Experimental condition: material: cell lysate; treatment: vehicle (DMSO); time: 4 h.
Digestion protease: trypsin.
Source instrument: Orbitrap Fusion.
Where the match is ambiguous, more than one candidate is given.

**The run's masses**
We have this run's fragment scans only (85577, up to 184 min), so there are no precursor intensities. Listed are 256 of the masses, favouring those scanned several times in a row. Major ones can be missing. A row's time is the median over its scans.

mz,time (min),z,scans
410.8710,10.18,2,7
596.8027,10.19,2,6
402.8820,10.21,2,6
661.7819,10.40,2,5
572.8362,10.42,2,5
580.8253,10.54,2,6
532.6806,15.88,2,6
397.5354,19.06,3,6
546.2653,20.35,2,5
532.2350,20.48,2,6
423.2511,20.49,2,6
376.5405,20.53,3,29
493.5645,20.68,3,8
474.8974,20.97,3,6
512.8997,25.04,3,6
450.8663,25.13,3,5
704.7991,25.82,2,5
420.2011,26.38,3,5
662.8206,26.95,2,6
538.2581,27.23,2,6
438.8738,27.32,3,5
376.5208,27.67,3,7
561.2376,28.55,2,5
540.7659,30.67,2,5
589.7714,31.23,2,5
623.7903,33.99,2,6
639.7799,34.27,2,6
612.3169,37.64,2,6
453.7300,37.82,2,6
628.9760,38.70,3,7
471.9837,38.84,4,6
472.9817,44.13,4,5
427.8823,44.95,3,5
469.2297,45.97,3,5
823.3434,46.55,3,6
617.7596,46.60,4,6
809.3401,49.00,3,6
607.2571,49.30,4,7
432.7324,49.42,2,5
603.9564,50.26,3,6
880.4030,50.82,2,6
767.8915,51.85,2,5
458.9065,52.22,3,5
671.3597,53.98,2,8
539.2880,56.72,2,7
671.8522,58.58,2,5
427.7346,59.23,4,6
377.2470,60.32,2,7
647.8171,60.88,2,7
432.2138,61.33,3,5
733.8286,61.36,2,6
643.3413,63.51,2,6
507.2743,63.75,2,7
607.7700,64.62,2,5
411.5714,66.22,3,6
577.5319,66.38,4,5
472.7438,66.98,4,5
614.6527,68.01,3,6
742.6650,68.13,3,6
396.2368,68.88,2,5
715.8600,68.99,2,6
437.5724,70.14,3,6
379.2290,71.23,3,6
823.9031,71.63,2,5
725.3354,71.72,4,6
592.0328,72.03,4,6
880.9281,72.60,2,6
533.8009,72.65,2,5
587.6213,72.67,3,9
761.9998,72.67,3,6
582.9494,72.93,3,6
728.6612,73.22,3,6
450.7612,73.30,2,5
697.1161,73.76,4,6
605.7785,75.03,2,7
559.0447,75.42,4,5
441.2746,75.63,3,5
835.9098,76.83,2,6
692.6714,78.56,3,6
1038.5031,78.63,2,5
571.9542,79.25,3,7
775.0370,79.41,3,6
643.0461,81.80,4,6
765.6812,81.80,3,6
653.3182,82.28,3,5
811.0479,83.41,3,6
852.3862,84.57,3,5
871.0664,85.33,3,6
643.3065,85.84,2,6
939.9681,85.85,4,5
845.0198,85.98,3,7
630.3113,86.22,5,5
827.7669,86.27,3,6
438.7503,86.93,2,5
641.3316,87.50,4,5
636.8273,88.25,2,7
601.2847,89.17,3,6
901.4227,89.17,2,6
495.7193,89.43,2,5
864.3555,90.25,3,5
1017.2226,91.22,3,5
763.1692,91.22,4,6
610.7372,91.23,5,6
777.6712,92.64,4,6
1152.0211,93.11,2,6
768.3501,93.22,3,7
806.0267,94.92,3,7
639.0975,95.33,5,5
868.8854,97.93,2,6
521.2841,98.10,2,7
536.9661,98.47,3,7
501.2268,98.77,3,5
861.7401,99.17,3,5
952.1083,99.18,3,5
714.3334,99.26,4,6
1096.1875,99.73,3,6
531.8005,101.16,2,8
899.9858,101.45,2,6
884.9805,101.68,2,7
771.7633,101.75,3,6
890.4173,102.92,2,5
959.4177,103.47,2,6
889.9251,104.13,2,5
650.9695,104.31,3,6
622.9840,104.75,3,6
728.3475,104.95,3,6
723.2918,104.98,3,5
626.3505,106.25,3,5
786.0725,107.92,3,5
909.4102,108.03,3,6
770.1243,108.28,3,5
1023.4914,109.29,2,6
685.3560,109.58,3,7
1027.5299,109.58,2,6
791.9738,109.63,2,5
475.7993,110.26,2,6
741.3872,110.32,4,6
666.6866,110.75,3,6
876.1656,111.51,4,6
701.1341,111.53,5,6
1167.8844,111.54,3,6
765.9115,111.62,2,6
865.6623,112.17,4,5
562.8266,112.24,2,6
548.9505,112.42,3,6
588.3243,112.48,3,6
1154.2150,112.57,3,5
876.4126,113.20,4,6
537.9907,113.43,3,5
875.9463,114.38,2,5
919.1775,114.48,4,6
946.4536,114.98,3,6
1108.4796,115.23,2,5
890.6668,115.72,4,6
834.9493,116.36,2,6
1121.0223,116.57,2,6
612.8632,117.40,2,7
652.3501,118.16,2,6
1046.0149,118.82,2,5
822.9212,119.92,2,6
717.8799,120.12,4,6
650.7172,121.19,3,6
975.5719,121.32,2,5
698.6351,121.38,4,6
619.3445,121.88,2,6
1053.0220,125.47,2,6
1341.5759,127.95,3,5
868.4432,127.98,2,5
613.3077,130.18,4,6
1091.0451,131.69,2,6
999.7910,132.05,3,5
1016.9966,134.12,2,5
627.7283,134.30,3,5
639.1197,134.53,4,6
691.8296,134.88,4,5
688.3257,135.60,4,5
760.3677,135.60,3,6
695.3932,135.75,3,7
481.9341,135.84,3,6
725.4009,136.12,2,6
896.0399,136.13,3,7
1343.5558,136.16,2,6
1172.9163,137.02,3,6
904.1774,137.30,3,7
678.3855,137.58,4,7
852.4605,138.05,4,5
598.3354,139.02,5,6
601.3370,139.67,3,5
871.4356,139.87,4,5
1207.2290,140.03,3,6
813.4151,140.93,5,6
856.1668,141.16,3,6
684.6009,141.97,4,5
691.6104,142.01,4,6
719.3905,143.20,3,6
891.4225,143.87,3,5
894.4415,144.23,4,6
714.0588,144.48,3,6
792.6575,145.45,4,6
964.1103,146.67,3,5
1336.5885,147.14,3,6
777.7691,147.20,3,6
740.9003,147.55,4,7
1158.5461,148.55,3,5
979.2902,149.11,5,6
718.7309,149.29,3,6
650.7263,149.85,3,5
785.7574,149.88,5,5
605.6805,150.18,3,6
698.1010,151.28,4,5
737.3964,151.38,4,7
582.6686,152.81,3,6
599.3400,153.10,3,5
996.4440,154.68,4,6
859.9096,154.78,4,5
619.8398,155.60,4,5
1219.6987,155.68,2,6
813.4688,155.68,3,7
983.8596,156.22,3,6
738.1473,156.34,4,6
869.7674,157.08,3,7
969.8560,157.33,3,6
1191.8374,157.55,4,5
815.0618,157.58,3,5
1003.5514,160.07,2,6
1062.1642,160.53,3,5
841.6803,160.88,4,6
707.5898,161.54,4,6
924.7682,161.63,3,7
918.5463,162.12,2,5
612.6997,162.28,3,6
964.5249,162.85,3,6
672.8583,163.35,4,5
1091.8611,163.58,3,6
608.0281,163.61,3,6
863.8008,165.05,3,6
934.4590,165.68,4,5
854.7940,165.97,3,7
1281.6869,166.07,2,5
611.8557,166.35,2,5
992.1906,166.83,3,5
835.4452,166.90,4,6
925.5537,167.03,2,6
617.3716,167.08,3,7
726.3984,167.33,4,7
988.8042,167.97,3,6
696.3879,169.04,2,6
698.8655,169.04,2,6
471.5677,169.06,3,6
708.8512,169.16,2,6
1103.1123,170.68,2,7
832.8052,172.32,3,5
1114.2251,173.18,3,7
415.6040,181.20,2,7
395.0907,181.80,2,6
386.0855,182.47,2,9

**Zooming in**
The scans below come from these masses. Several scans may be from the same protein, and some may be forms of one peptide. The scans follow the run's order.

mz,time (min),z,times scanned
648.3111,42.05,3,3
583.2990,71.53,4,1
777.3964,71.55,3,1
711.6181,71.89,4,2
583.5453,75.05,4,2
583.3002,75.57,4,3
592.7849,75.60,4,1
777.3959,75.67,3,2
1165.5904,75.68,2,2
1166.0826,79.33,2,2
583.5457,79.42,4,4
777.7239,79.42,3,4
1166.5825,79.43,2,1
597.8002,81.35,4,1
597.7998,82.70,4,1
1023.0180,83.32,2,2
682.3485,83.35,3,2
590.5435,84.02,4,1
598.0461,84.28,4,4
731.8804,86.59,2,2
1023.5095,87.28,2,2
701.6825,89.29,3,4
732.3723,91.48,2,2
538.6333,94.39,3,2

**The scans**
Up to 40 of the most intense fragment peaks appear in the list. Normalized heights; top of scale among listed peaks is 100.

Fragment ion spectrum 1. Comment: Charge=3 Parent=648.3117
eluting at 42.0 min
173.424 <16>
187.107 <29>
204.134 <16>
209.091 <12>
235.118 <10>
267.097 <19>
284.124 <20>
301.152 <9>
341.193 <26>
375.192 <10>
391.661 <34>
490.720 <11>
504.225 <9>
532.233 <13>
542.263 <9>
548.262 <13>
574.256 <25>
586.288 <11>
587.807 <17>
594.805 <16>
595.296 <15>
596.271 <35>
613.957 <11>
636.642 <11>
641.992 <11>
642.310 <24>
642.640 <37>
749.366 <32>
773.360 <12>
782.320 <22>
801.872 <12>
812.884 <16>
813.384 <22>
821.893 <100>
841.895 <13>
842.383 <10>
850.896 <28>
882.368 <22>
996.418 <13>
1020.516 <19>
Proposed peptide: NK[+58.0055]PHC[+58.0055]NIGTIGHVDHGK [0.40]
Protein: Elongation factor Tu (tuf, A0A3E2VS70, Enterocloster citroniae), if the peptide is right
Assignments: y2+ 204.134 | y3+ 341.193 | y7+ 749.366 | y7++ 375.192 | y10+ 1020.516 | y14++ 773.360 | y15++ 821.893 | y15+++ 548.262 | b2+ 301.152 | b8++ 490.720 | b14++ 801.872 | y2-NH3+ 187.107 | y15-H2O++ 812.884 | y15-NH3++ 813.384 | b2-NH3+ 284.124 | b9-H2O++ 532.233 | parent-H2O+++ 642.310 | parent-NH3+++ 642.640 | int(PH) 235.118

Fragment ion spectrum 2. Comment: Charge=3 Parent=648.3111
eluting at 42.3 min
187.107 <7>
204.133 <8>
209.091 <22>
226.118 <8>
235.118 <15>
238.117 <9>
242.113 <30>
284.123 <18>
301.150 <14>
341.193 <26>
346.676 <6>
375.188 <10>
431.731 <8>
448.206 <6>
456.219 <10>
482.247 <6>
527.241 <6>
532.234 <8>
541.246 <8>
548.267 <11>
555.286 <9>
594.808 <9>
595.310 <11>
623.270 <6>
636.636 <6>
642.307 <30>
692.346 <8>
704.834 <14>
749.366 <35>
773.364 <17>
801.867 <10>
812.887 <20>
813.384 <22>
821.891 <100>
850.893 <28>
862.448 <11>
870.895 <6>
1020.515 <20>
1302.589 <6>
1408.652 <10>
Proposed peptide: NK[+58.0055]PHC[+58.0055]NIGTIGHVDHGK [0.40]
Protein: Elongation factor Tu (tuf, A0A3E2VS70, Enterocloster citroniae), if the peptide is right
Assignments: y2+ 204.133 | y3+ 341.193 | y4+ 456.219 | y5+ 555.286 | y6+ 692.346 | y6++ 346.676 | y7+ 749.366 | y7++ 375.188 | y8+ 862.448 | y8++ 431.731 | y9++ 482.247 | y10+ 1020.515 | y13+ 1408.652 | y13++ 704.834 | y14++ 773.364 | y15++ 821.891 | b2+ 301.150 | b9++ 541.246 | b14++ 801.867 | y2-NH3+ 187.107 | y15-H2O++ 812.887 | y15-NH3++ 813.384 | b2-NH3+ 284.123 | b9-H2O++ 532.234 | parent-H2O+++ 642.307 | int(PH) 235.118

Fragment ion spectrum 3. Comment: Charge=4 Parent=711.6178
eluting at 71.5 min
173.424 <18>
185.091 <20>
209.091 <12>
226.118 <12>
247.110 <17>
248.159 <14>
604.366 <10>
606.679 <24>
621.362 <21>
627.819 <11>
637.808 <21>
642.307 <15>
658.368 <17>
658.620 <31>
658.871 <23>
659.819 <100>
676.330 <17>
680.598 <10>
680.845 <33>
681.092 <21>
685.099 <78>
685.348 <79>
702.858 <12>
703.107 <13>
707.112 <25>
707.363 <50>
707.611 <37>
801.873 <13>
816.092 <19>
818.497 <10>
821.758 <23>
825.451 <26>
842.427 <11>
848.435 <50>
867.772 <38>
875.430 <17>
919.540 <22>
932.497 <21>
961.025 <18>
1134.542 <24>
Proposed peptide: NK[+58.0055]PHC[+58.0055]NIGTIGHVDHGKTTLTAAITK [0.30]
Protein: Elongation factor Tu (tuf, A0A3E2VS70, Enterocloster citroniae), if the peptide is right
Assignments: y2+ 248.159 | y6+ 604.366 | y8+ 818.497 | y9+ 919.540 | y12++ 621.362 | y16++ 825.451 | y19++ 961.025 | y23+++ 816.092 | y24+++ 848.435 | b14++ 801.873 | b17+++ 642.307 | parent-H2O++++ 707.112 | parent-NH3++++ 707.363 | parent-NH3++++ isotope 707.611

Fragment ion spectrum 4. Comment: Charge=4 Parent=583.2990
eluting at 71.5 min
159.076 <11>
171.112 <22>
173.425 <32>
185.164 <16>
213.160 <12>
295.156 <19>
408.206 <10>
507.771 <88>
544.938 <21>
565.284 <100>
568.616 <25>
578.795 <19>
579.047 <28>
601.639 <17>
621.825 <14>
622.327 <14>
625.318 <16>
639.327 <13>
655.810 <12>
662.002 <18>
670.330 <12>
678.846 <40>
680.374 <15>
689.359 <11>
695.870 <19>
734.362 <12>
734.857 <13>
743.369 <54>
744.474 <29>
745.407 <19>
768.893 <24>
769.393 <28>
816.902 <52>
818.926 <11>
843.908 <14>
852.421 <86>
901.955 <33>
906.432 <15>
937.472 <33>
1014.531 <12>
Proposed peptide: LGTGQAVAFENIDKAPEERER [0.99]
Protein: Elongation factor Tu (tuf, A0A3E2VS70, Enterocloster citroniae)
Assignments: y4++ 295.156 | y6++ 408.206 | y8+ 1014.531 | y8++ 507.771 | y9++ 565.284 | y10++ 621.825 | y11++ 678.846 | y12++ 743.369 | y13++ 816.902 | y13+++ 544.938 | y14++ 852.421 | y14+++ 568.616 | y15++ 901.955 | y15+++ 601.639 | y16++ 937.472 | y16+++ 625.318 | b2+ 171.112 | y11-NH3++ 670.330 | y12-H2O++ 734.362 | y12-NH3++ 734.857 | y14-NH3++ 843.908 | b8-H2O+ 680.374 | parent-H2O++++ 578.795 | parent-NH3++++ 579.047 | int(GT) 159.076 | y10++ isotope 622.327

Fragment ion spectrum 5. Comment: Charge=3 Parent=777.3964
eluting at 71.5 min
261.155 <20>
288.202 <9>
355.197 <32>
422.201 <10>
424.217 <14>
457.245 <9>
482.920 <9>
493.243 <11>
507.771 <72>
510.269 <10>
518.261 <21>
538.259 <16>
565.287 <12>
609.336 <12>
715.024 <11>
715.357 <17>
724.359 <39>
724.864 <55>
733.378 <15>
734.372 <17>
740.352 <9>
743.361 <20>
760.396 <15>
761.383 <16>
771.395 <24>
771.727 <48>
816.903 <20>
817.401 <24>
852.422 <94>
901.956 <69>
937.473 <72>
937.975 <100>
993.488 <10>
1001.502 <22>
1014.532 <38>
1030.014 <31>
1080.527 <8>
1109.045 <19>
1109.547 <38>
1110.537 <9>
The same neutral mass as scan 4, at another charge and at about the same time. The peaks in common include that scan's y8+, y8++, y9++, y13++, y14++, y15++ and y16++.
Proposed peptide: LGTGQAVAFENIDKAPEERER [0.99]
Protein: Elongation factor Tu (tuf, A0A3E2VS70, Enterocloster citroniae)
Assignments: y8+ 1014.532 | y8++ 507.771 | y9++ 565.287 | y13++ 816.903 | y14++ 852.422 | y15++ 901.956 | y16++ 937.473 | y17++ 1001.502 | y18++ 1030.014 | y20++ 1109.045 | b5+ 457.245 | b6-H2O+ 510.269 | b7-H2O+ 609.336 | parent-H2O+++ 771.395 | parent-NH3+++ 771.727 | y13++ isotope 817.401 | y16++ isotope 937.975 | y20++ isotope 1109.547

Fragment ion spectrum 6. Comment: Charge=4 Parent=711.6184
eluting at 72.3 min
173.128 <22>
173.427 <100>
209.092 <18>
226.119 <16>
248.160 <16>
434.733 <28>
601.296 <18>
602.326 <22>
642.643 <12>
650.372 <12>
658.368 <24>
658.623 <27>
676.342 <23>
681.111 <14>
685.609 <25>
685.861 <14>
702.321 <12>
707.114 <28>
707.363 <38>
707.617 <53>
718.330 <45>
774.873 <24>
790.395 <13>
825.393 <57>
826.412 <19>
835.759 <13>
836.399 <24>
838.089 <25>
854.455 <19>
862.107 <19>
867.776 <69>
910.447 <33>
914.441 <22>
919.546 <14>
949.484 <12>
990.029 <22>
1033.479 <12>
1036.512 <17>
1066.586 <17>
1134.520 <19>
Proposed peptide: NKPHC[+58.0055]NIGTIGHVDHGK[+58.0055]TTLTAAITK [0.35]
Protein: Elongation factor Tu (tuf, A0A3E2VS70, Enterocloster citroniae), if the peptide is right
Assignments: y2+ 248.160 | y9+ 919.546 | y12++ 650.372 | y16++ 854.455 | y19++ 990.029 | y24+++ 867.776 | b2-NH3+ 226.119 | parent-H2O++++ 707.114 | parent-NH3++++ 707.363 | parent-NH3++++ isotope 707.617

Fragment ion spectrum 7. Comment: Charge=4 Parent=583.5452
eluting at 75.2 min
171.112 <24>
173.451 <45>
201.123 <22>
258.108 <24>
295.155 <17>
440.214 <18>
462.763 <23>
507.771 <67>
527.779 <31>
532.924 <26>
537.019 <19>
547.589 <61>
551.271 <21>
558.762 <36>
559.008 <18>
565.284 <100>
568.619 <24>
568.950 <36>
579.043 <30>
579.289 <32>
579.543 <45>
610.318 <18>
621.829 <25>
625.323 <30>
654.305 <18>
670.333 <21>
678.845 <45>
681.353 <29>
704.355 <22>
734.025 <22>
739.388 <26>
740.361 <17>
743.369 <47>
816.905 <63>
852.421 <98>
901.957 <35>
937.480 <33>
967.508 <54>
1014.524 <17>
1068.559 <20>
Proposed peptide: LGTGEAVAFENIDKAPEERER [0.99]
Protein: Elongation factor Tu (tuf, A0A3E2VS70, Enterocloster citroniae) (or a close relative)
Assignments: y4++ 295.155 | y8+ 1014.524 | y8++ 507.771 | y9++ 565.284 | y10++ 621.829 | y11++ 678.845 | y12++ 743.369 | y13++ 816.905 | y14++ 852.421 | y14+++ 568.619 | y15++ 901.957 | y16++ 937.480 | y16+++ 625.323 | b2+ 171.112 | y11-NH3++ 670.333 | b5-H2O+ 440.214 | b7-H2O+ 610.318 | b8-H2O+ 681.353 | parent-H2O++++ 579.043 | parent-NH3++++ 579.289 | int(GEA) 258.108 | y14+++ isotope 568.950 | parent-NH3++++ isotope 579.543

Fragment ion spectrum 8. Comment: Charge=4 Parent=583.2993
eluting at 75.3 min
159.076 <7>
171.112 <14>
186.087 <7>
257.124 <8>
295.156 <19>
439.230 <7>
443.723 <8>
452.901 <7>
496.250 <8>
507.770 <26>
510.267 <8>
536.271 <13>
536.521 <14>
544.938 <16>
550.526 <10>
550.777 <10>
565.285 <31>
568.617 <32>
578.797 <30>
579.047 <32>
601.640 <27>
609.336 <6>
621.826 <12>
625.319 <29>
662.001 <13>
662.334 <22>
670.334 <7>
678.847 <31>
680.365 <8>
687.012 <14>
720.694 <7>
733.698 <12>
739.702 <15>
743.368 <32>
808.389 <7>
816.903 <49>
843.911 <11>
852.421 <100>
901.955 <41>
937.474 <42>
The same neutral mass as scan 5, in a different charge state, but 4 min later. Shared peaks include that scan's y8++, y9++, y13++, y14++, y15++ and y16++.
Proposed peptide: LGTGQAVAFENIDKAPEERER [0.99]
Protein: Elongation factor Tu (tuf, A0A3E2VS70, Enterocloster citroniae)
Assignments: y4++ 295.156 | y7++ 443.723 | y8++ 507.770 | y9++ 565.285 | y10++ 621.826 | y11++ 678.847 | y11+++ 452.901 | y12++ 743.368 | y13++ 816.903 | y13+++ 544.938 | y14++ 852.421 | y14+++ 568.617 | y15++ 901.955 | y15+++ 601.640 | y16++ 937.474 | y16+++ 625.319 | y18+++ 687.012 | y19+++ 720.694 | y20+++ 739.702 | b2+ 171.112 | y11-NH3++ 670.334 | y13-NH3++ 808.389 | y14-NH3++ 843.911 | b5-H2O+ 439.230 | b6-H2O+ 510.267 | b7-H2O+ 609.336 | parent-H2O++++ 578.797 | parent-NH3++++ 579.047 | int(GT) 159.076 | int(GQ) 186.087 | int(GQA) 257.124

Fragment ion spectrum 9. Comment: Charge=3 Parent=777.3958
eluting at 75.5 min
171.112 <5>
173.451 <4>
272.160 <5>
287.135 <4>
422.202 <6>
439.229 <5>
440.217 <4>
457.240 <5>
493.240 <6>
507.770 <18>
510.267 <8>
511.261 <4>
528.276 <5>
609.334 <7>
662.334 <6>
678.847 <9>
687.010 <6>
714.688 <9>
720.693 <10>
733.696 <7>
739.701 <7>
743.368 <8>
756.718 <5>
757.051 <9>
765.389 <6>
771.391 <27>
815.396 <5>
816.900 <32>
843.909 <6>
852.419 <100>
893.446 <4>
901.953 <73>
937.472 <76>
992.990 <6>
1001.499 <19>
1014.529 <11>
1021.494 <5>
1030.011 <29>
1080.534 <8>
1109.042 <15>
Same neutral mass as scan 4, in a different charge state, but 4 min later. The peaks in common include that scan's y8+, y8++, y11++, y12++, y13++, y14++, y15++ and y16++.
Proposed peptide: LGTGQAVAFENIDKAPEERER [0.99]
Protein: Elongation factor Tu (tuf, A0A3E2VS70, Enterocloster citroniae)
Assignments: y6+ 815.396 | y8+ 1014.529 | y8++ 507.770 | y11++ 678.847 | y12++ 743.368 | y13++ 816.900 | y14++ 852.419 | y15++ 901.953 | y16++ 937.472 | y17++ 1001.499 | y18++ 1030.011 | y18+++ 687.010 | y19++ 1080.534 | y19+++ 720.693 | y20++ 1109.042 | y20+++ 739.701 | b2+ 171.112 | b3+ 272.160 | b5+ 457.240 | b6+ 528.276 | y2-NH3+ 287.135 | y14-NH3++ 843.909 | y15-NH3++ 893.446 | y17-NH3++ 992.990 | y18-NH3++ 1021.494 | b5-H2O+ 439.229 | b5-NH3+ 440.217 | b6-H2O+ 510.267 | b7-H2O+ 609.334 | parent-H2O+++ 771.391

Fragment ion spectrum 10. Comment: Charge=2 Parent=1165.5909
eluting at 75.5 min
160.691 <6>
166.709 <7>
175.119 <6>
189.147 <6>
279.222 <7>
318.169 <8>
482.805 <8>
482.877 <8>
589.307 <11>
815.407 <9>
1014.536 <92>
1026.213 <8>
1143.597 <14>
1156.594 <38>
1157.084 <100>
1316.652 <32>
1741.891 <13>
Proposed peptide: LGTGQAVAFENIDKAPEERER [0.60]
Protein: Elongation factor Tu (tuf, A0A3E2VS70, Enterocloster citroniae), if the peptide is right
Assignments: y1+ 175.119 | y4+ 589.307 | y6+ 815.407 | y8+ 1014.536 | b13+ 1316.652 | b17+ 1741.891 | parent-H2O++ 1156.594 | parent-NH3++ 1157.084

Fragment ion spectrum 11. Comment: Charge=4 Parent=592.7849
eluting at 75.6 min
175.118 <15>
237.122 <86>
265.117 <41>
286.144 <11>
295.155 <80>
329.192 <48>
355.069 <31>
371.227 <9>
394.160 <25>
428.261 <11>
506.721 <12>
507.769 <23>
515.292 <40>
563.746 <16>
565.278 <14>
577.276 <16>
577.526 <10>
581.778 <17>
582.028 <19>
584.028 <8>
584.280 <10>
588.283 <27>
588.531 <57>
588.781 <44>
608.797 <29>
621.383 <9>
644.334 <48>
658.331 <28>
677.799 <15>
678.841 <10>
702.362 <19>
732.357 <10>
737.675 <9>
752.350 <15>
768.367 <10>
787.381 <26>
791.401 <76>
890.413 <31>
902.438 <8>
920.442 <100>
Proposed peptide: LGTGQAVAFENIDKAPEERER with a calcium ion in place of two protons (+37.947 Da) (unlocalised) [0.40]
Protein: Elongation factor Tu (tuf, A0A3E2VS70, Enterocloster citroniae), if the peptide is right
Assignments: y1+ 175.118 | y4++ 295.155 | y8++ 507.769 | y9++ 565.278 | y11++ 678.841 | y20+++ 752.350 | b17++ 890.413 | b15-H2O++ 768.367 | parent-H2O++++ 588.283 | parent-NH3++++ 588.531 | parent-NH3++++ isotope 588.781

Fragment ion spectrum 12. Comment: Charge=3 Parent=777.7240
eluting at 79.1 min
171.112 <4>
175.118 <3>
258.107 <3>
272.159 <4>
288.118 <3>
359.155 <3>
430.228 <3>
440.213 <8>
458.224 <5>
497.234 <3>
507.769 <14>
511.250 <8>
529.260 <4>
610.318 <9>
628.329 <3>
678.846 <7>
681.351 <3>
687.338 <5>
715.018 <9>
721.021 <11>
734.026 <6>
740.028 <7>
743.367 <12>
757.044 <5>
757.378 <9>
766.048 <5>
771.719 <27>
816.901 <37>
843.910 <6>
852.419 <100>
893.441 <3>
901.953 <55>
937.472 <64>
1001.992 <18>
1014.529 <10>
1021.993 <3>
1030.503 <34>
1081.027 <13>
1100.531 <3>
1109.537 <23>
Same neutral mass as scan 7, at another charge, but 4 min later. The peaks in common include scan 7's y8+, y8++, y11++, y12++, y13++, y14++, y15++ and y16++.
Proposed peptide: LGTGEAVAFENIDKAPEERER [0.99]
Protein: Elongation factor Tu (tuf, A0A3E2VS70, Enterocloster citroniae) (or a close relative)
Assignments: y1+ 175.118 | y8+ 1014.529 | y8++ 507.769 | y11++ 678.846 | y12++ 743.367 | y13++ 816.901 | y14++ 852.419 | y15++ 901.953 | y16++ 937.472 | y17++ 1001.992 | y18++ 1030.503 | y18+++ 687.338 | y19++ 1081.027 | y19+++ 721.021 | y20++ 1109.537 | y20+++ 740.028 | b2+ 171.112 | b3+ 272.159 | b5+ 458.224 | b6+ 529.260 | b7+ 628.329 | y14-NH3++ 843.910 | y15-NH3++ 893.441 | y18-NH3++ 1021.993 | y20-H2O++ 1100.531 | b5-H2O+ 440.213 | b6-H2O+ 511.250 | b7-H2O+ 610.318 | b8-H2O+ 681.351 | a5+ 430.228 | parent-H2O+++ 771.719 | int(GEA) 258.107 | int(TGE) 288.118 | int(TGEA) 359.155

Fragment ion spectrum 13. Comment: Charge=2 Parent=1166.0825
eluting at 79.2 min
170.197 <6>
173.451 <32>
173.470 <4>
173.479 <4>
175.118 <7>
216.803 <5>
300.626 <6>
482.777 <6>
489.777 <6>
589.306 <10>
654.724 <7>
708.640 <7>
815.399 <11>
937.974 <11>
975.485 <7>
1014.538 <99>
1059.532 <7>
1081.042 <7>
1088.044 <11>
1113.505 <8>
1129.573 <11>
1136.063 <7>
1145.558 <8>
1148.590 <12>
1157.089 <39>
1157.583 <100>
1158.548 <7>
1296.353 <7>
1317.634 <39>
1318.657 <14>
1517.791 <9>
Same neutral mass as scan 12, in a different charge state and at about the same time. Recurring here: that scan's y1+, y8+ and y19++.
Proposed peptide: LGTGEAVAFENIDKAPEERER [0.90]
Protein: Elongation factor Tu (tuf, A0A3E2VS70, Enterocloster citroniae) (or a close relative)
Assignments: y1+ 175.118 | y4+ 589.306 | y6+ 815.399 | y8+ 1014.538 | y9+ 1129.573 | y19++ 1081.042 | b10+ 975.485 | b13+ 1317.634 | parent-H2O++ 1157.089 | parent-NH3++ 1157.583

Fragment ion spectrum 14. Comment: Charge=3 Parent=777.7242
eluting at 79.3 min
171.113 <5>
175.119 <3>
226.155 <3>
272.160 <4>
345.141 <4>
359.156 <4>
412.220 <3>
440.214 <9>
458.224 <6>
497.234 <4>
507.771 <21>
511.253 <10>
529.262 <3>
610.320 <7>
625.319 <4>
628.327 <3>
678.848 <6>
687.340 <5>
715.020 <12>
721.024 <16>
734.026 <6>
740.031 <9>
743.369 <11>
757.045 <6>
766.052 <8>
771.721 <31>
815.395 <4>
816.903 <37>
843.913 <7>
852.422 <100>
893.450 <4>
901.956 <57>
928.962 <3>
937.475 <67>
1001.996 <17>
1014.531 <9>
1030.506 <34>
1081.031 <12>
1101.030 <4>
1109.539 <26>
The same neutral mass as scan 13, at another charge and at about the same time. The peaks in common include that scan's y1+, y6+, y8+ and y19++.
Proposed peptide: LGTGEAVAFENIDKAPEERER [0.99]
Protein: Elongation factor Tu (tuf, A0A3E2VS70, Enterocloster citroniae) (or a close relative)
Assignments: y1+ 175.119 | y6+ 815.395 | y8+ 1014.531 | y8++ 507.771 | y11++ 678.848 | y12++ 743.369 | y13++ 816.903 | y14++ 852.422 | y15++ 901.956 | y16++ 937.475 | y17++ 1001.996 | y18++ 1030.506 | y18+++ 687.340 | y19++ 1081.031 | y19+++ 721.024 | y20++ 1109.539 | y20+++ 740.031 | b2+ 171.113 | b3+ 272.160 | b5+ 458.224 | b6+ 529.262 | b7+ 628.327 | y14-NH3++ 843.913 | y15-NH3++ 893.450 | y16-NH3++ 928.962 | y20-NH3++ 1101.030 | b5-H2O+ 440.214 | b6-H2O+ 511.253 | b7-H2O+ 610.320 | parent-H2O+++ 771.721 | int(GTGE) 345.141 | int(TGEA) 359.156 | int(DKAP) 412.220

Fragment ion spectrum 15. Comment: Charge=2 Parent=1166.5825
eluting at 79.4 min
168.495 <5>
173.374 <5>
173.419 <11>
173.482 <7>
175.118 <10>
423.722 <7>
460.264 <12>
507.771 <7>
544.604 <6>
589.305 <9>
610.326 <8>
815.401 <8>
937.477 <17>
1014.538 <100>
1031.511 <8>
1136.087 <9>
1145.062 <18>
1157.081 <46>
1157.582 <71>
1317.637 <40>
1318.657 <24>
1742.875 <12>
Proposed peptide: LGTGEAVAFENIDKAPEERER as its M+1 isotope [0.90]
Protein: Elongation factor Tu (tuf, A0A3E2VS70, Enterocloster citroniae) (or a close relative)
Assignments: y1+ 175.118 | y3+ 460.264 | y4+ 589.305 | y6+ 815.401 | y8+ 1014.538 | y16++ 937.477 | b13+ 1317.637 | b17+ 1742.875 | b7-H2O+ 610.326 | parent-H2O++ 1157.081 | parent-NH3++ 1157.582

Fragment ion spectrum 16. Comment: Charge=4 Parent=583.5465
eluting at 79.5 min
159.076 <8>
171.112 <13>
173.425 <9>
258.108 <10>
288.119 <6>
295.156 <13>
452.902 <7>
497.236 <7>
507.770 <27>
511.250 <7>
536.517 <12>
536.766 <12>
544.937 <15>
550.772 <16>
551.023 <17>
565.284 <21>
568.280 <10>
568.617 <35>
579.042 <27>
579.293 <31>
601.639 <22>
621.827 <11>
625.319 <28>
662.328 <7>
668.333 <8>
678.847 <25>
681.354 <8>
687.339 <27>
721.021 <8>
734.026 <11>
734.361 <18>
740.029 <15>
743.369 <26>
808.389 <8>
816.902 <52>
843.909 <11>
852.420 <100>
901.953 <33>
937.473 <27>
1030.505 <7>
Same precursor as scan 7, but 4 min later. The peaks in common include that scan's y11++, y12++, y13++, y14++, y14+++, y15++, y16++ and y16+++.
Proposed peptide: LGTGEAVAFENIDKAPEERER [0.99]
Protein: Elongation factor Tu (tuf, A0A3E2VS70, Enterocloster citroniae) (or a close relative)
Assignments: y4++ 295.156 | y8++ 507.770 | y9++ 565.284 | y10++ 621.827 | y11++ 678.847 | y11+++ 452.902 | y12++ 743.369 | y13++ 816.902 | y13+++ 544.937 | y14++ 852.420 | y14+++ 568.617 | y15++ 901.953 | y15+++ 601.639 | y16++ 937.473 | y16+++ 625.319 | y17+++ 668.333 | y18++ 1030.505 | y18+++ 687.339 | y19+++ 721.021 | y20+++ 740.029 | b2+ 171.112 | y12-H2O++ 734.361 | y13-NH3++ 808.389 | y14-NH3++ 843.909 | b6-H2O+ 511.250 | b8-H2O+ 681.354 | parent-H2O++++ 579.042 | parent-NH3++++ 579.293 | int(GT) 159.076 | int(GEA) 258.108 | int(TGE) 288.119

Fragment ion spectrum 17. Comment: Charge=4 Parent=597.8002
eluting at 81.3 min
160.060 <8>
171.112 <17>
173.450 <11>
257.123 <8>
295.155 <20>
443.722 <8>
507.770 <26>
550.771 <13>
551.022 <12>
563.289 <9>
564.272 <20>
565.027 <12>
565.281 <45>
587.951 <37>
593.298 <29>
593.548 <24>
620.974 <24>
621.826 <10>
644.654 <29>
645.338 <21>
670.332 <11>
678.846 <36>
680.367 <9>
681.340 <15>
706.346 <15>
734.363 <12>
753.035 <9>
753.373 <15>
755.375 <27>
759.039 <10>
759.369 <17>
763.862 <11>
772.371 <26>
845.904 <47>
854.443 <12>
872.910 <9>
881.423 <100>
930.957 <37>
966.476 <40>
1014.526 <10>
Proposed peptide: unassigned

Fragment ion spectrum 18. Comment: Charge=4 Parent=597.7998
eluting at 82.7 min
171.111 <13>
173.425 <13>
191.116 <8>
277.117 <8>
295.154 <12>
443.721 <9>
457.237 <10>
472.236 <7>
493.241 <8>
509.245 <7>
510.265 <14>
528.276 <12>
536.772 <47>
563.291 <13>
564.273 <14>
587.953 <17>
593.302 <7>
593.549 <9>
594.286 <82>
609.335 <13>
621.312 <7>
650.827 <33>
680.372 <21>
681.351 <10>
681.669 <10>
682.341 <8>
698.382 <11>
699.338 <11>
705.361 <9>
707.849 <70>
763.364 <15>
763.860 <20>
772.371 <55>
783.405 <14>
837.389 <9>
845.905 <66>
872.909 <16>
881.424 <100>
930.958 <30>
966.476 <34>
Compared with scan 8, this peptide measures about 58.00 Da heavier. Shared peaks include that scan's b2+, y4++ and y7++. Moved by the same mass, divided by the ion's charge: scan 8's y8++ to 536.772, y9++ to 594.286, y10++ to 650.827, y11++ to 707.849, y11+++ to 472.236.
Proposed peptide: LGTGQAVAFENIDK[Carboxymethyl]APEERER [0.75]
Protein: Elongation factor Tu (tuf, A0A3E2VS70, Enterocloster citroniae), if the peptide is right
Assignments: y4++ 295.154 | y7++ 443.721 | y8++ 536.772 | y9++ 594.286 | y10++ 650.827 | y11++ 707.849 | y11+++ 472.236 | y12++ 772.371 | y13++ 845.905 | y13+++ 564.273 | y14++ 881.424 | y14+++ 587.953 | y15++ 930.958 | y16++ 966.476 | b2+ 171.111 | b5+ 457.237 | b6+ 528.276 | b8+ 698.382 | y11-NH3++ 699.338 | y12-H2O++ 763.364 | y12-NH3++ 763.860 | y13-NH3++ 837.389 | y14-NH3++ 872.909 | b6-H2O+ 510.265 | b7-H2O+ 609.335 | b8-H2O+ 680.372 | b8-NH3+ 681.351 | parent-H2O++++ 593.302 | parent-NH3++++ 593.549 | int(FE) 277.117

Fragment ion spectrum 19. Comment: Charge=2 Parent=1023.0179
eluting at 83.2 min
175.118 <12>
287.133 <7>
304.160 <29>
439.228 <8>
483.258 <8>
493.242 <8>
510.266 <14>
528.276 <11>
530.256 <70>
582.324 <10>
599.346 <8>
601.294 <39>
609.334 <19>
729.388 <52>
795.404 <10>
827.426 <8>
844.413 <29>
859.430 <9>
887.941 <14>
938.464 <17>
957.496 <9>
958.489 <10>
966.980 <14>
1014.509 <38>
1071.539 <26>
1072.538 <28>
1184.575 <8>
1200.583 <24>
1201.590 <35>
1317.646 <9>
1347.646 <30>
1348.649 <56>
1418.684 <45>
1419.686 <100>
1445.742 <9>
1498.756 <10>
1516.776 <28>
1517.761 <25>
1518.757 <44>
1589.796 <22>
Against scan 9, this peptide measures about 285.14 Da lighter. Shared peaks include scan 9's b6+. Shifted by that mass: scan 9's y6+ to 530.256 (y4+ here), y8+ to 729.388 (y6+ here).
Proposed peptide: LGTGQAVAFENIDKAPEER [0.99]
Protein: Elongation factor Tu (tuf, A0A3E2VS70, Enterocloster citroniae)
Assignments: y1+ 175.118 | y2+ 304.160 | y4+ 530.256 | y5+ 601.294 | y6+ 729.388 | y7+ 844.413 | y8+ 957.496 | y9+ 1071.539 | y10+ 1200.583 | y11+ 1347.646 | y12+ 1418.684 | y13+ 1517.761 | b6+ 528.276 | y2-NH3+ 287.133 | b5-H2O+ 439.228 | b6-H2O+ 510.266 | b7-H2O+ 609.334 | b15-NH3+ 1498.756 | parent-NH3++ 1014.509 | y9+ isotope 1072.538 | y13+ isotope 1518.757

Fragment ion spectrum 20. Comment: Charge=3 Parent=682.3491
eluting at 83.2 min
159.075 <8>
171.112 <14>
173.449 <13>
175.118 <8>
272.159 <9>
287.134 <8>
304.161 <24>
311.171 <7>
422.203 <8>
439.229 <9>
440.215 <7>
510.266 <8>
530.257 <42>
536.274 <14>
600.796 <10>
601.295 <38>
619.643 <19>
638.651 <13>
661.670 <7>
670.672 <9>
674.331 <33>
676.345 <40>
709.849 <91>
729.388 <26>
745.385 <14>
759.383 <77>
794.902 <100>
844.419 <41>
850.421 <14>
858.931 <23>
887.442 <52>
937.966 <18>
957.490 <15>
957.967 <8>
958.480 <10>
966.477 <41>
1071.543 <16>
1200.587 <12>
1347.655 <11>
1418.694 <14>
Same neutral mass as scan 19, at another charge and at about the same time. The peaks in common include scan 19's y4+, y5+, y6+, y7+, y9+, y10+, y11+ and y12+.
Proposed peptide: LGTGQAVAFENIDKAPEER [0.99]
Protein: Elongation factor Tu (tuf, A0A3E2VS70, Enterocloster citroniae)
Assignments: y1+ 175.118 | y2+ 304.161 | y4+ 530.257 | y5+ 601.295 | y6+ 729.388 | y7+ 844.419 | y9+ 1071.543 | y9++ 536.274 | y10+ 1200.587 | y10++ 600.796 | y11+ 1347.655 | y11++ 674.331 | y12+ 1418.694 | y12++ 709.849 | y13++ 759.383 | y14++ 794.902 | y15++ 858.931 | y16++ 887.442 | y17++ 937.966 | y18++ 966.477 | b2+ 171.112 | b3+ 272.159 | y2-NH3+ 287.134 | y15-NH3++ 850.421 | y18-NH3++ 957.967 | b4-H2O+ 311.171 | b5-H2O+ 439.229 | b5-NH3+ 440.215 | b6-H2O+ 510.266 | parent-H2O+++ 676.345 | int(GT) 159.075

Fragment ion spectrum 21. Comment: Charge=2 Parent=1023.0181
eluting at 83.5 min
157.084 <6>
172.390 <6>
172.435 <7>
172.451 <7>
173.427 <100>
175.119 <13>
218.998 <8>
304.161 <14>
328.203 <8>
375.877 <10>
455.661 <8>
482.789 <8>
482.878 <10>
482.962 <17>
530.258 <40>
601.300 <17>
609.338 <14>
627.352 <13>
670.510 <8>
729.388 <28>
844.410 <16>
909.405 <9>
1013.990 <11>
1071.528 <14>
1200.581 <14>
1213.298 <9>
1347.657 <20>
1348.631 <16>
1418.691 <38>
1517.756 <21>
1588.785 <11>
The same precursor as scan 19 and at about the same time. Recurring here: scan 19's y5+, y6+, y7+, y9+, y10+, y11+, y12+ and y13+.
Proposed peptide: LGTGQAVAFENIDKAPEER [0.99]
Protein: Elongation factor Tu (tuf, A0A3E2VS70, Enterocloster citroniae)
Assignments: y1+ 175.119 | y2+ 304.161 | y4+ 530.258 | y5+ 601.300 | y6+ 729.388 | y7+ 844.410 | y9+ 1071.528 | y10+ 1200.581 | y11+ 1347.657 | y12+ 1418.691 | y13+ 1517.756 | y14+ 1588.785 | b7+ 627.352 | b7-H2O+ 609.338

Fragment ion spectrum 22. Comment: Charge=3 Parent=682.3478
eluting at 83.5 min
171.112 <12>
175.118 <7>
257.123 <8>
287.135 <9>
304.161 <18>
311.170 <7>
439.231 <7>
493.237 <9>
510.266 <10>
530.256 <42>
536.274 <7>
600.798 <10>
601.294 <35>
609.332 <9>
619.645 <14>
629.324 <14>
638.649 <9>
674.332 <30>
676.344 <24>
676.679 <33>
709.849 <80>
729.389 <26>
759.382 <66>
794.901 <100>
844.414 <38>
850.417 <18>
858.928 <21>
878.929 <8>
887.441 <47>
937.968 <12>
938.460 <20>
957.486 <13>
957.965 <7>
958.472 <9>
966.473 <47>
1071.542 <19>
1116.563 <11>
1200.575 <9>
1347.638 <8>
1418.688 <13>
Same neutral mass as scan 21, in a different charge state and at about the same time. Recurring here: that scan's y4+, y5+, y6+, y7+, y9+, y10+, y11+ and y12+.
Proposed peptide: LGTGQAVAFENIDKAPEER [0.99]
Protein: Elongation factor Tu (tuf, A0A3E2VS70, Enterocloster citroniae)
Assignments: y1+ 175.118 | y2+ 304.161 | y4+ 530.256 | y5+ 601.294 | y6+ 729.389 | y7+ 844.414 | y9+ 1071.542 | y9++ 536.274 | y10+ 1200.575 | y10++ 600.798 | y11+ 1347.638 | y11++ 674.332 | y12+ 1418.688 | y12++ 709.849 | y13++ 759.382 | y14++ 794.901 | y15++ 858.928 | y16++ 887.441 | y17++ 937.968 | y18++ 966.473 | b2+ 171.112 | y2-NH3+ 287.135 | y15-NH3++ 850.417 | y16-NH3++ 878.929 | y18-NH3++ 957.965 | b4-H2O+ 311.170 | b5-H2O+ 439.231 | b6-H2O+ 510.266 | b7-H2O+ 609.332 | parent-H2O+++ 676.344 | parent-NH3+++ 676.679 | int(GQA) 257.123 | y18-NH3++ isotope 958.472

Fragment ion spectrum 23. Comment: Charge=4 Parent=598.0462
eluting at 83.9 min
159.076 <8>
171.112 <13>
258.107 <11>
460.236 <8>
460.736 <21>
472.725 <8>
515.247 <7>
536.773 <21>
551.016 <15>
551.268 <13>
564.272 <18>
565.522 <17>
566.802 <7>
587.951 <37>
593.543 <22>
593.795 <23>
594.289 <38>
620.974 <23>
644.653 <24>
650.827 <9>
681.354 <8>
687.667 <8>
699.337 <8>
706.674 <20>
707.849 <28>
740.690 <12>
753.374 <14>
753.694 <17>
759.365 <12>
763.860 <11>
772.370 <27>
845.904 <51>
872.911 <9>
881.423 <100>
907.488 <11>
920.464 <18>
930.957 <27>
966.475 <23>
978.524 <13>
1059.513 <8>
Proposed peptide: not identified

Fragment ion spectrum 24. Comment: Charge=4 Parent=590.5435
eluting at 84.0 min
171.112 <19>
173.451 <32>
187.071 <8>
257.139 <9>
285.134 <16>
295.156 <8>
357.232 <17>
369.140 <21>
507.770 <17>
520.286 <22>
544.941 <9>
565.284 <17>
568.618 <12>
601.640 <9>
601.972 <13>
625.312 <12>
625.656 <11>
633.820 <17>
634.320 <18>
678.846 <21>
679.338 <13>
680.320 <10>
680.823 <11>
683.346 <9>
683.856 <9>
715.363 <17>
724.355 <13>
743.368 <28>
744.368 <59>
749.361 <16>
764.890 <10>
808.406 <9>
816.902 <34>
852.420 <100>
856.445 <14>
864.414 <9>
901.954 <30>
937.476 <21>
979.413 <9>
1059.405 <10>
Proposed peptide: LGT[Formyl]GEAVAFENIDKAPEERER [0.45]; else [Formyl]-LGTGEAVAFENIDKAPEERER [0.40]
The site of the modification is ambiguous.
Protein: Elongation factor Tu (tuf, A0A3E2VS70, Enterocloster citroniae) (or a close relative)
Assignments, assuming the first: y4++ 295.156 | y8++ 507.770 | y9++ 565.284 | y11++ 678.846 | y12++ 743.368 | y13++ 816.902 | y13+++ 544.941 | y14++ 852.420 | y14+++ 568.618 | y15++ 901.954 | y15+++ 601.640 | y16++ 937.476 | y16+++ 625.312 | y20+++ 749.361 | b2+ 171.112 | int(GT[Formyl]) 187.071 | y15+++ isotope 601.972

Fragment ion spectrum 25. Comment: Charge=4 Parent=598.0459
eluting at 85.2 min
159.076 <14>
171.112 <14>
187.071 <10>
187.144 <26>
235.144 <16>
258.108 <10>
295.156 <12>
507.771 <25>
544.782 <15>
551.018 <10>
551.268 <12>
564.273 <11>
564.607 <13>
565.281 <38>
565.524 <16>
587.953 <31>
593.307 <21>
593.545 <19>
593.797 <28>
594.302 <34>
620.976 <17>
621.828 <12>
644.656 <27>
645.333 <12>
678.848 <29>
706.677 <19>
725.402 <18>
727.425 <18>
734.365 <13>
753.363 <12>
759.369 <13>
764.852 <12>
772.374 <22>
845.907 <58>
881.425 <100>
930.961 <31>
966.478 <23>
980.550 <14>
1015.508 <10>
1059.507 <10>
Proposed peptide: no reliable match

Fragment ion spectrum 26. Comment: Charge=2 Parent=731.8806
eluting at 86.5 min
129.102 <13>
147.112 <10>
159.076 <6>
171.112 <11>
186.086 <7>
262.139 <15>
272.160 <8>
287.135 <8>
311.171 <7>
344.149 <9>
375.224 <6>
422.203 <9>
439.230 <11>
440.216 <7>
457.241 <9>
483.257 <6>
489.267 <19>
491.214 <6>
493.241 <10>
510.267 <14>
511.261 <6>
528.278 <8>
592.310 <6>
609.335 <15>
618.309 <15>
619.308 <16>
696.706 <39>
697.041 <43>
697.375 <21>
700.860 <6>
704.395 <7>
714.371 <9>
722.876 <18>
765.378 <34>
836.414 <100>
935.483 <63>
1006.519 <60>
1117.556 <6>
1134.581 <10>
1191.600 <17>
Relative to scan 19, the neutral mass is about 582.27 Da lighter. Shared peaks include that scan's b6+. Moved by the same mass: scan 19's y6+ to 147.112 (y1+ here), y7+ to 262.139 (y2+ here), y8+ to 375.224 (y3+ here), y9+ to 489.267 (y4+ here), y10+ to 618.309 (y5+ here).
Proposed peptide: LGTGQAVAFENIDK [0.99]
Protein: Elongation factor Tu (tuf, A0A3E2VS70, Enterocloster citroniae)
Assignments: y1+ 147.112 | y2+ 262.139 | y3+ 375.224 | y4+ 489.267 | y5+ 618.309 | y6+ 765.378 | y7+ 836.414 | y8+ 935.483 | y9+ 1006.519 | y10+ 1134.581 | y11+ 1191.600 | b2+ 171.112 | b3+ 272.160 | b5+ 457.241 | b6+ 528.278 | y1-H2O+ 129.102 | y10-NH3+ 1117.556 | b4-H2O+ 311.171 | b5-H2O+ 439.230 | b5-NH3+ 440.216 | b6-H2O+ 510.267 | b7-H2O+ 609.335 | parent-H2O++ 722.876 | int(GT) 159.076 | int(GQ) 186.086 | int(TGQ) 287.135

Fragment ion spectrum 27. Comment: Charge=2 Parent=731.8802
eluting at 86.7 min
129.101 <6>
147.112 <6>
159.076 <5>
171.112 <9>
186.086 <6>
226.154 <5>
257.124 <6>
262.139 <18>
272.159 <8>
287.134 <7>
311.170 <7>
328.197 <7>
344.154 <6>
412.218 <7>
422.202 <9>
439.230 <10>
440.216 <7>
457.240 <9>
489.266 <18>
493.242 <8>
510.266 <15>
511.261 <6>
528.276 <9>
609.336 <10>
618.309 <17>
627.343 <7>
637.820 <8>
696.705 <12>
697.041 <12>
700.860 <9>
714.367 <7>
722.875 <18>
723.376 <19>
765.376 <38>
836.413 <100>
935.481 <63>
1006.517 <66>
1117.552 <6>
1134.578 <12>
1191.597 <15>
The same precursor as scan 26 and at about the same time. The peaks in common include that scan's y4+, y5+, y6+, y7+, y8+, y9+, y10+ and y11+.
Proposed peptide: LGTGQAVAFENIDK [0.99]
Protein: Elongation factor Tu (tuf, A0A3E2VS70, Enterocloster citroniae)
Assignments: y1+ 147.112 | y2+ 262.139 | y4+ 489.266 | y5+ 618.309 | y6+ 765.376 | y7+ 836.413 | y8+ 935.481 | y9+ 1006.517 | y10+ 1134.578 | y11+ 1191.597 | b2+ 171.112 | b3+ 272.159 | b5+ 457.240 | b6+ 528.276 | b7+ 627.343 | y1-H2O+ 129.101 | y10-NH3+ 1117.552 | y12-H2O++ 637.820 | b4-H2O+ 311.170 | b5-H2O+ 439.230 | b5-NH3+ 440.216 | b6-H2O+ 510.266 | b7-H2O+ 609.336 | parent-H2O++ 722.875 | int(GT) 159.076 | int(GQ) 186.086 | int(GQA) 257.124 | int(TGQ) 287.134 | int(GTGQ) 344.154 | parent-H2O++ isotope 723.376

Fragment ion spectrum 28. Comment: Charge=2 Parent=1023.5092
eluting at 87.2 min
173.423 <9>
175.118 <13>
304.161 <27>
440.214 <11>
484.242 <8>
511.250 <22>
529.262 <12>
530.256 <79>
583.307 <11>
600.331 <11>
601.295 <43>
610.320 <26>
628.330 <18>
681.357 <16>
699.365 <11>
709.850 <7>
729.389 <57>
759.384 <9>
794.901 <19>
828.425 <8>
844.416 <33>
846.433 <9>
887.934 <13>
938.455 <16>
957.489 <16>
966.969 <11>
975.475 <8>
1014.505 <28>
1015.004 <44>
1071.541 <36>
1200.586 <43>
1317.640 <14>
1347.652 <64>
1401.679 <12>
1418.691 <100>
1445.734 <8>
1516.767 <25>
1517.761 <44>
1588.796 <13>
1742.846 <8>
Against scan 12, the neutral mass is about 285.15 Da lighter. The peaks in common include scan 12's b6+, b7+ and y1+. Moved by the same mass, divided by the ion's charge: that scan's y8+ to 729.389 (y6+ here), y14++ to 709.850 (y12++ here), y15++ to 759.384 (y13++ here), y16++ to 794.901 (y14++ here), y18++ to 887.934 (y16++ here).
Proposed peptide: LGTGEAVAFENIDKAPEER [0.99]
Protein: Elongation factor Tu (tuf, A0A3E2VS70, Enterocloster citroniae) (or a close relative)
Assignments: y1+ 175.118 | y2+ 304.161 | y4+ 530.256 | y5+ 601.295 | y6+ 729.389 | y7+ 844.416 | y8+ 957.489 | y9+ 1071.541 | y10+ 1200.586 | y11+ 1347.652 | y12+ 1418.691 | y12++ 709.850 | y13+ 1517.761 | y13++ 759.384 | y14+ 1588.796 | y14++ 794.901 | y16++ 887.934 | y17++ 938.455 | y18++ 966.969 | b6+ 529.262 | b7+ 628.330 | b8+ 699.365 | b9+ 846.433 | b10+ 975.475 | b13+ 1317.640 | b14+ 1445.734 | b15+ 1516.767 | b17+ 1742.846 | y12-NH3+ 1401.679 | b5-H2O+ 440.214 | b6-H2O+ 511.250 | b7-H2O+ 610.320 | b8-H2O+ 681.357 | b9-H2O+ 828.425 | a7+ 600.331 | parent-H2O++ 1014.505 | parent-NH3++ 1015.004

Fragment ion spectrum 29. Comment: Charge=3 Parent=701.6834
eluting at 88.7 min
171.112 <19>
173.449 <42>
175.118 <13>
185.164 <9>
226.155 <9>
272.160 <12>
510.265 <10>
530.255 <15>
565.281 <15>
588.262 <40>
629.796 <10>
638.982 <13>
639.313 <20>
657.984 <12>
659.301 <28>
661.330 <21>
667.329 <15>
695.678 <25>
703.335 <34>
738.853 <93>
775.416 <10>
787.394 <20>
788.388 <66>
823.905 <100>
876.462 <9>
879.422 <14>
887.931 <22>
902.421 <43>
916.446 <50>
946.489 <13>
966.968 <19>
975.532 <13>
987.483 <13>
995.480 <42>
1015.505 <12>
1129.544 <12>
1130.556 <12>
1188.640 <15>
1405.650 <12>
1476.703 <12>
Proposed peptide: not identified

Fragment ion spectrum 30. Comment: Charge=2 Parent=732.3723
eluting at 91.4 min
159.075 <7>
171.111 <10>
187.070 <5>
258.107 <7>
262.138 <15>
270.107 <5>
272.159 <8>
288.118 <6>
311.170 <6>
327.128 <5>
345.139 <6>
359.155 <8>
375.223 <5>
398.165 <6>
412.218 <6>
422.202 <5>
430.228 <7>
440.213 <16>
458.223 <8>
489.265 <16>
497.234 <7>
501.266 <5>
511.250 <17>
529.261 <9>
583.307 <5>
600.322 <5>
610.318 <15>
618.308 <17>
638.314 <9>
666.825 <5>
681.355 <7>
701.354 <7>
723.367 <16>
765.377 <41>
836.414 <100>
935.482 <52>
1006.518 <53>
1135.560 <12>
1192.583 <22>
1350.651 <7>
Against scan 28, this peptide measures about 582.27 Da lighter. The peaks in common include scan 28's b6+. Shifted by that mass: that scan's y7+ to 262.138 (y2+ here), y8+ to 375.223 (y3+ here), y9+ to 489.265 (y4+ here), y10+ to 618.308 (y5+ here), y11+ to 765.377 (y6+ here).
Proposed peptide: LGTGEAVAFENIDK [0.99]
Protein: Elongation factor Tu (tuf, A0A3E2VS70, Enterocloster citroniae) (or a close relative)
Assignments: y2+ 262.138 | y3+ 375.223 | y4+ 489.265 | y5+ 618.308 | y6+ 765.377 | y7+ 836.414 | y8+ 935.482 | y9+ 1006.518 | y10+ 1135.560 | y11+ 1192.583 | y13+ 1350.651 | b2+ 171.111 | b3+ 272.159 | b5+ 458.223 | b6+ 529.261 | y12-H2O++ 638.314 | y13-H2O++ 666.825 | b4-H2O+ 311.170 | b5-H2O+ 440.213 | b6-H2O+ 511.250 | b7-H2O+ 610.318 | b8-H2O+ 681.355 | a5+ 430.228 | a6+ 501.266 | parent-H2O++ 723.367 | int(GT) 159.075 | int(GE) 187.070 | int(GEA) 258.107 | int(TGE-H2O) 270.107 | int(TGE) 288.118 | int(GTGE) 345.139 | int(TGEA) 359.155

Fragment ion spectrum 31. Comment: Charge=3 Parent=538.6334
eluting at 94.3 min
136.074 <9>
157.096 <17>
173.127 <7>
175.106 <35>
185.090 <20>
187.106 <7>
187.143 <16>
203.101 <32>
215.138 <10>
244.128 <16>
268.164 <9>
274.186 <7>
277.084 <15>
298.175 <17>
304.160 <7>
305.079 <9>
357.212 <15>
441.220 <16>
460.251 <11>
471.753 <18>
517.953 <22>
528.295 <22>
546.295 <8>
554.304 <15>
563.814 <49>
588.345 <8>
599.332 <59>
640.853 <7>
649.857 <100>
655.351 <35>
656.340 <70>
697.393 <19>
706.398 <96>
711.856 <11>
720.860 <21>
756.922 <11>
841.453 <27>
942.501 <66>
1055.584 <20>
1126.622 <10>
Proposed peptide: TTLTAAITK[Carboxymethyl]TLHER [0.75]
Protein: Elongation factor Tu (tuf, A0A3E2VS70, Enterocloster citroniae), if the peptide is right
Assignments: y2+ 304.160 | y3+ 441.220 | y4+ 554.304 | y5+ 655.351 | y6+ 841.453 | y7+ 942.501 | y7++ 471.753 | y8+ 1055.584 | y8++ 528.295 | y9+ 1126.622 | y9++ 563.814 | y10++ 599.332 | y11++ 649.857 | y12++ 706.398 | y13++ 756.922 | b2+ 203.101 | y11-H2O++ 640.853 | y12-H2O++ 697.393 | b2-H2O+ 185.090 | b3-H2O+ 298.175 | a2+ 175.106 | int(TL-CO) 187.143 | int(TL) 215.138 | int(TAA) 244.128 | int(LTAA) 357.212

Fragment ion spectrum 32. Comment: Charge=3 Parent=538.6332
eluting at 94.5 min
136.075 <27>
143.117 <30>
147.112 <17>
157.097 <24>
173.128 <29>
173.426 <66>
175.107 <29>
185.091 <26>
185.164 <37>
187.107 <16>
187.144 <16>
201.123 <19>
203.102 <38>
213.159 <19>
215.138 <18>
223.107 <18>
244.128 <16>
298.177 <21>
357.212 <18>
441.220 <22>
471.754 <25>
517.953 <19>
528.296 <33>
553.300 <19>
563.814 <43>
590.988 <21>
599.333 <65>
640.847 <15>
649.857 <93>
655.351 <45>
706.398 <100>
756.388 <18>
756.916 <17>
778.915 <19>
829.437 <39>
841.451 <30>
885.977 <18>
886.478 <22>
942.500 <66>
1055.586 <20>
Proposed peptide: TTLTAAITK[Carboxymethyl]TLHER [0.75]
Protein: Elongation factor Tu (tuf, A0A3E2VS70, Enterocloster citroniae), if the peptide is right
Assignments: y3+ 441.220 | y5+ 655.351 | y6+ 841.451 | y7+ 942.500 | y7++ 471.754 | y8+ 1055.586 | y8++ 528.296 | y9++ 563.814 | y10++ 599.333 | y11++ 649.857 | y12++ 706.398 | y13++ 756.916 | b2+ 203.102 | y11-H2O++ 640.847 | b2-H2O+ 185.091 | b3-H2O+ 298.177 | a2+ 175.107 | int(TL-CO) 187.144 | int(TL) 215.138 | int(TAA) 244.128 | int(LTAA) 357.212

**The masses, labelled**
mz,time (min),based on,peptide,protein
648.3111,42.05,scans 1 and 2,NK[+58.0055]PHC[+58.0055]NIGTIGHVDHGK (only a guess),"tuf, if the peptide is right"
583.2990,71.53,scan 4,LGTGQAVAFENIDKAPEERER,tuf
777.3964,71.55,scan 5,LGTGQAVAFENIDKAPEERER,tuf
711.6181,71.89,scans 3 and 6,NKPHC[+58.0055]NIGTIGHVDHGK[+58.0055]TTLTAAITK (only a guess),"tuf, if the peptide is right"
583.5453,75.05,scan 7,LGTGEAVAFENIDKAPEERER,tuf (or a close relative)
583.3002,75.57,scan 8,LGTGQAVAFENIDKAPEERER,tuf
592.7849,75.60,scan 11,LGTGQAVAFENIDKAPEERER + a calcium ion in place of two protons (+37.947 Da) (site open) (only a guess),"tuf, if the peptide is right"
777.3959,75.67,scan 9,LGTGQAVAFENIDKAPEERER,tuf
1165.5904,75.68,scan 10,LGTGQAVAFENIDKAPEERER (uncertain),"tuf, if the peptide is right"
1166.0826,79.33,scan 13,LGTGEAVAFENIDKAPEERER,tuf (or a close relative)
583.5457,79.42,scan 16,LGTGEAVAFENIDKAPEERER,tuf (or a close relative)
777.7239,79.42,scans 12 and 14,LGTGEAVAFENIDKAPEERER,tuf (or a close relative)
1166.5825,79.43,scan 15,LGTGEAVAFENIDKAPEERER as its M+1 isotope,tuf (or a close relative)
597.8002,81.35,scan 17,unknown,-
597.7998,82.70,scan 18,LGTGQAVAFENIDK[Carboxymethyl]APEERER (uncertain),"tuf, if the peptide is right"
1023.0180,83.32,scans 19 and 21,LGTGQAVAFENIDKAPEER,tuf
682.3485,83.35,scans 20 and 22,LGTGQAVAFENIDKAPEER,tuf
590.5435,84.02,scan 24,LGT[Formyl]GEAVAFENIDKAPEERER (site uncertain),tuf (or a close relative)
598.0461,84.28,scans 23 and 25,unknown,-
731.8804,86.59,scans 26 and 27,LGTGQAVAFENIDK,tuf
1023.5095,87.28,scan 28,LGTGEAVAFENIDKAPEER,tuf (or a close relative)
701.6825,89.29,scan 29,unknown,-
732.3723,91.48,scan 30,LGTGEAVAFENIDK,tuf (or a close relative)
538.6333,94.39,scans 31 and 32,TTLTAAITK[Carboxymethyl]TLHER (uncertain),"tuf, if the peptide is right"

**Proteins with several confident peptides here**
- Scans 4, 5, 7, 8, 9, 12, 13, 14, 15, 16, 19, 20, 21, 22, 24, 26, 27, 28 and 30: 6 peptides of Elongation factor Tu (tuf, A0A3E2VS70, Enterocloster citroniae). These scans cover residues 40-60 of its 397 residues. 3 of the peptides could also come from a close relative. Scans 1, 2, 3, 6, 10, 11, 18, 31 and 32 may belong here too.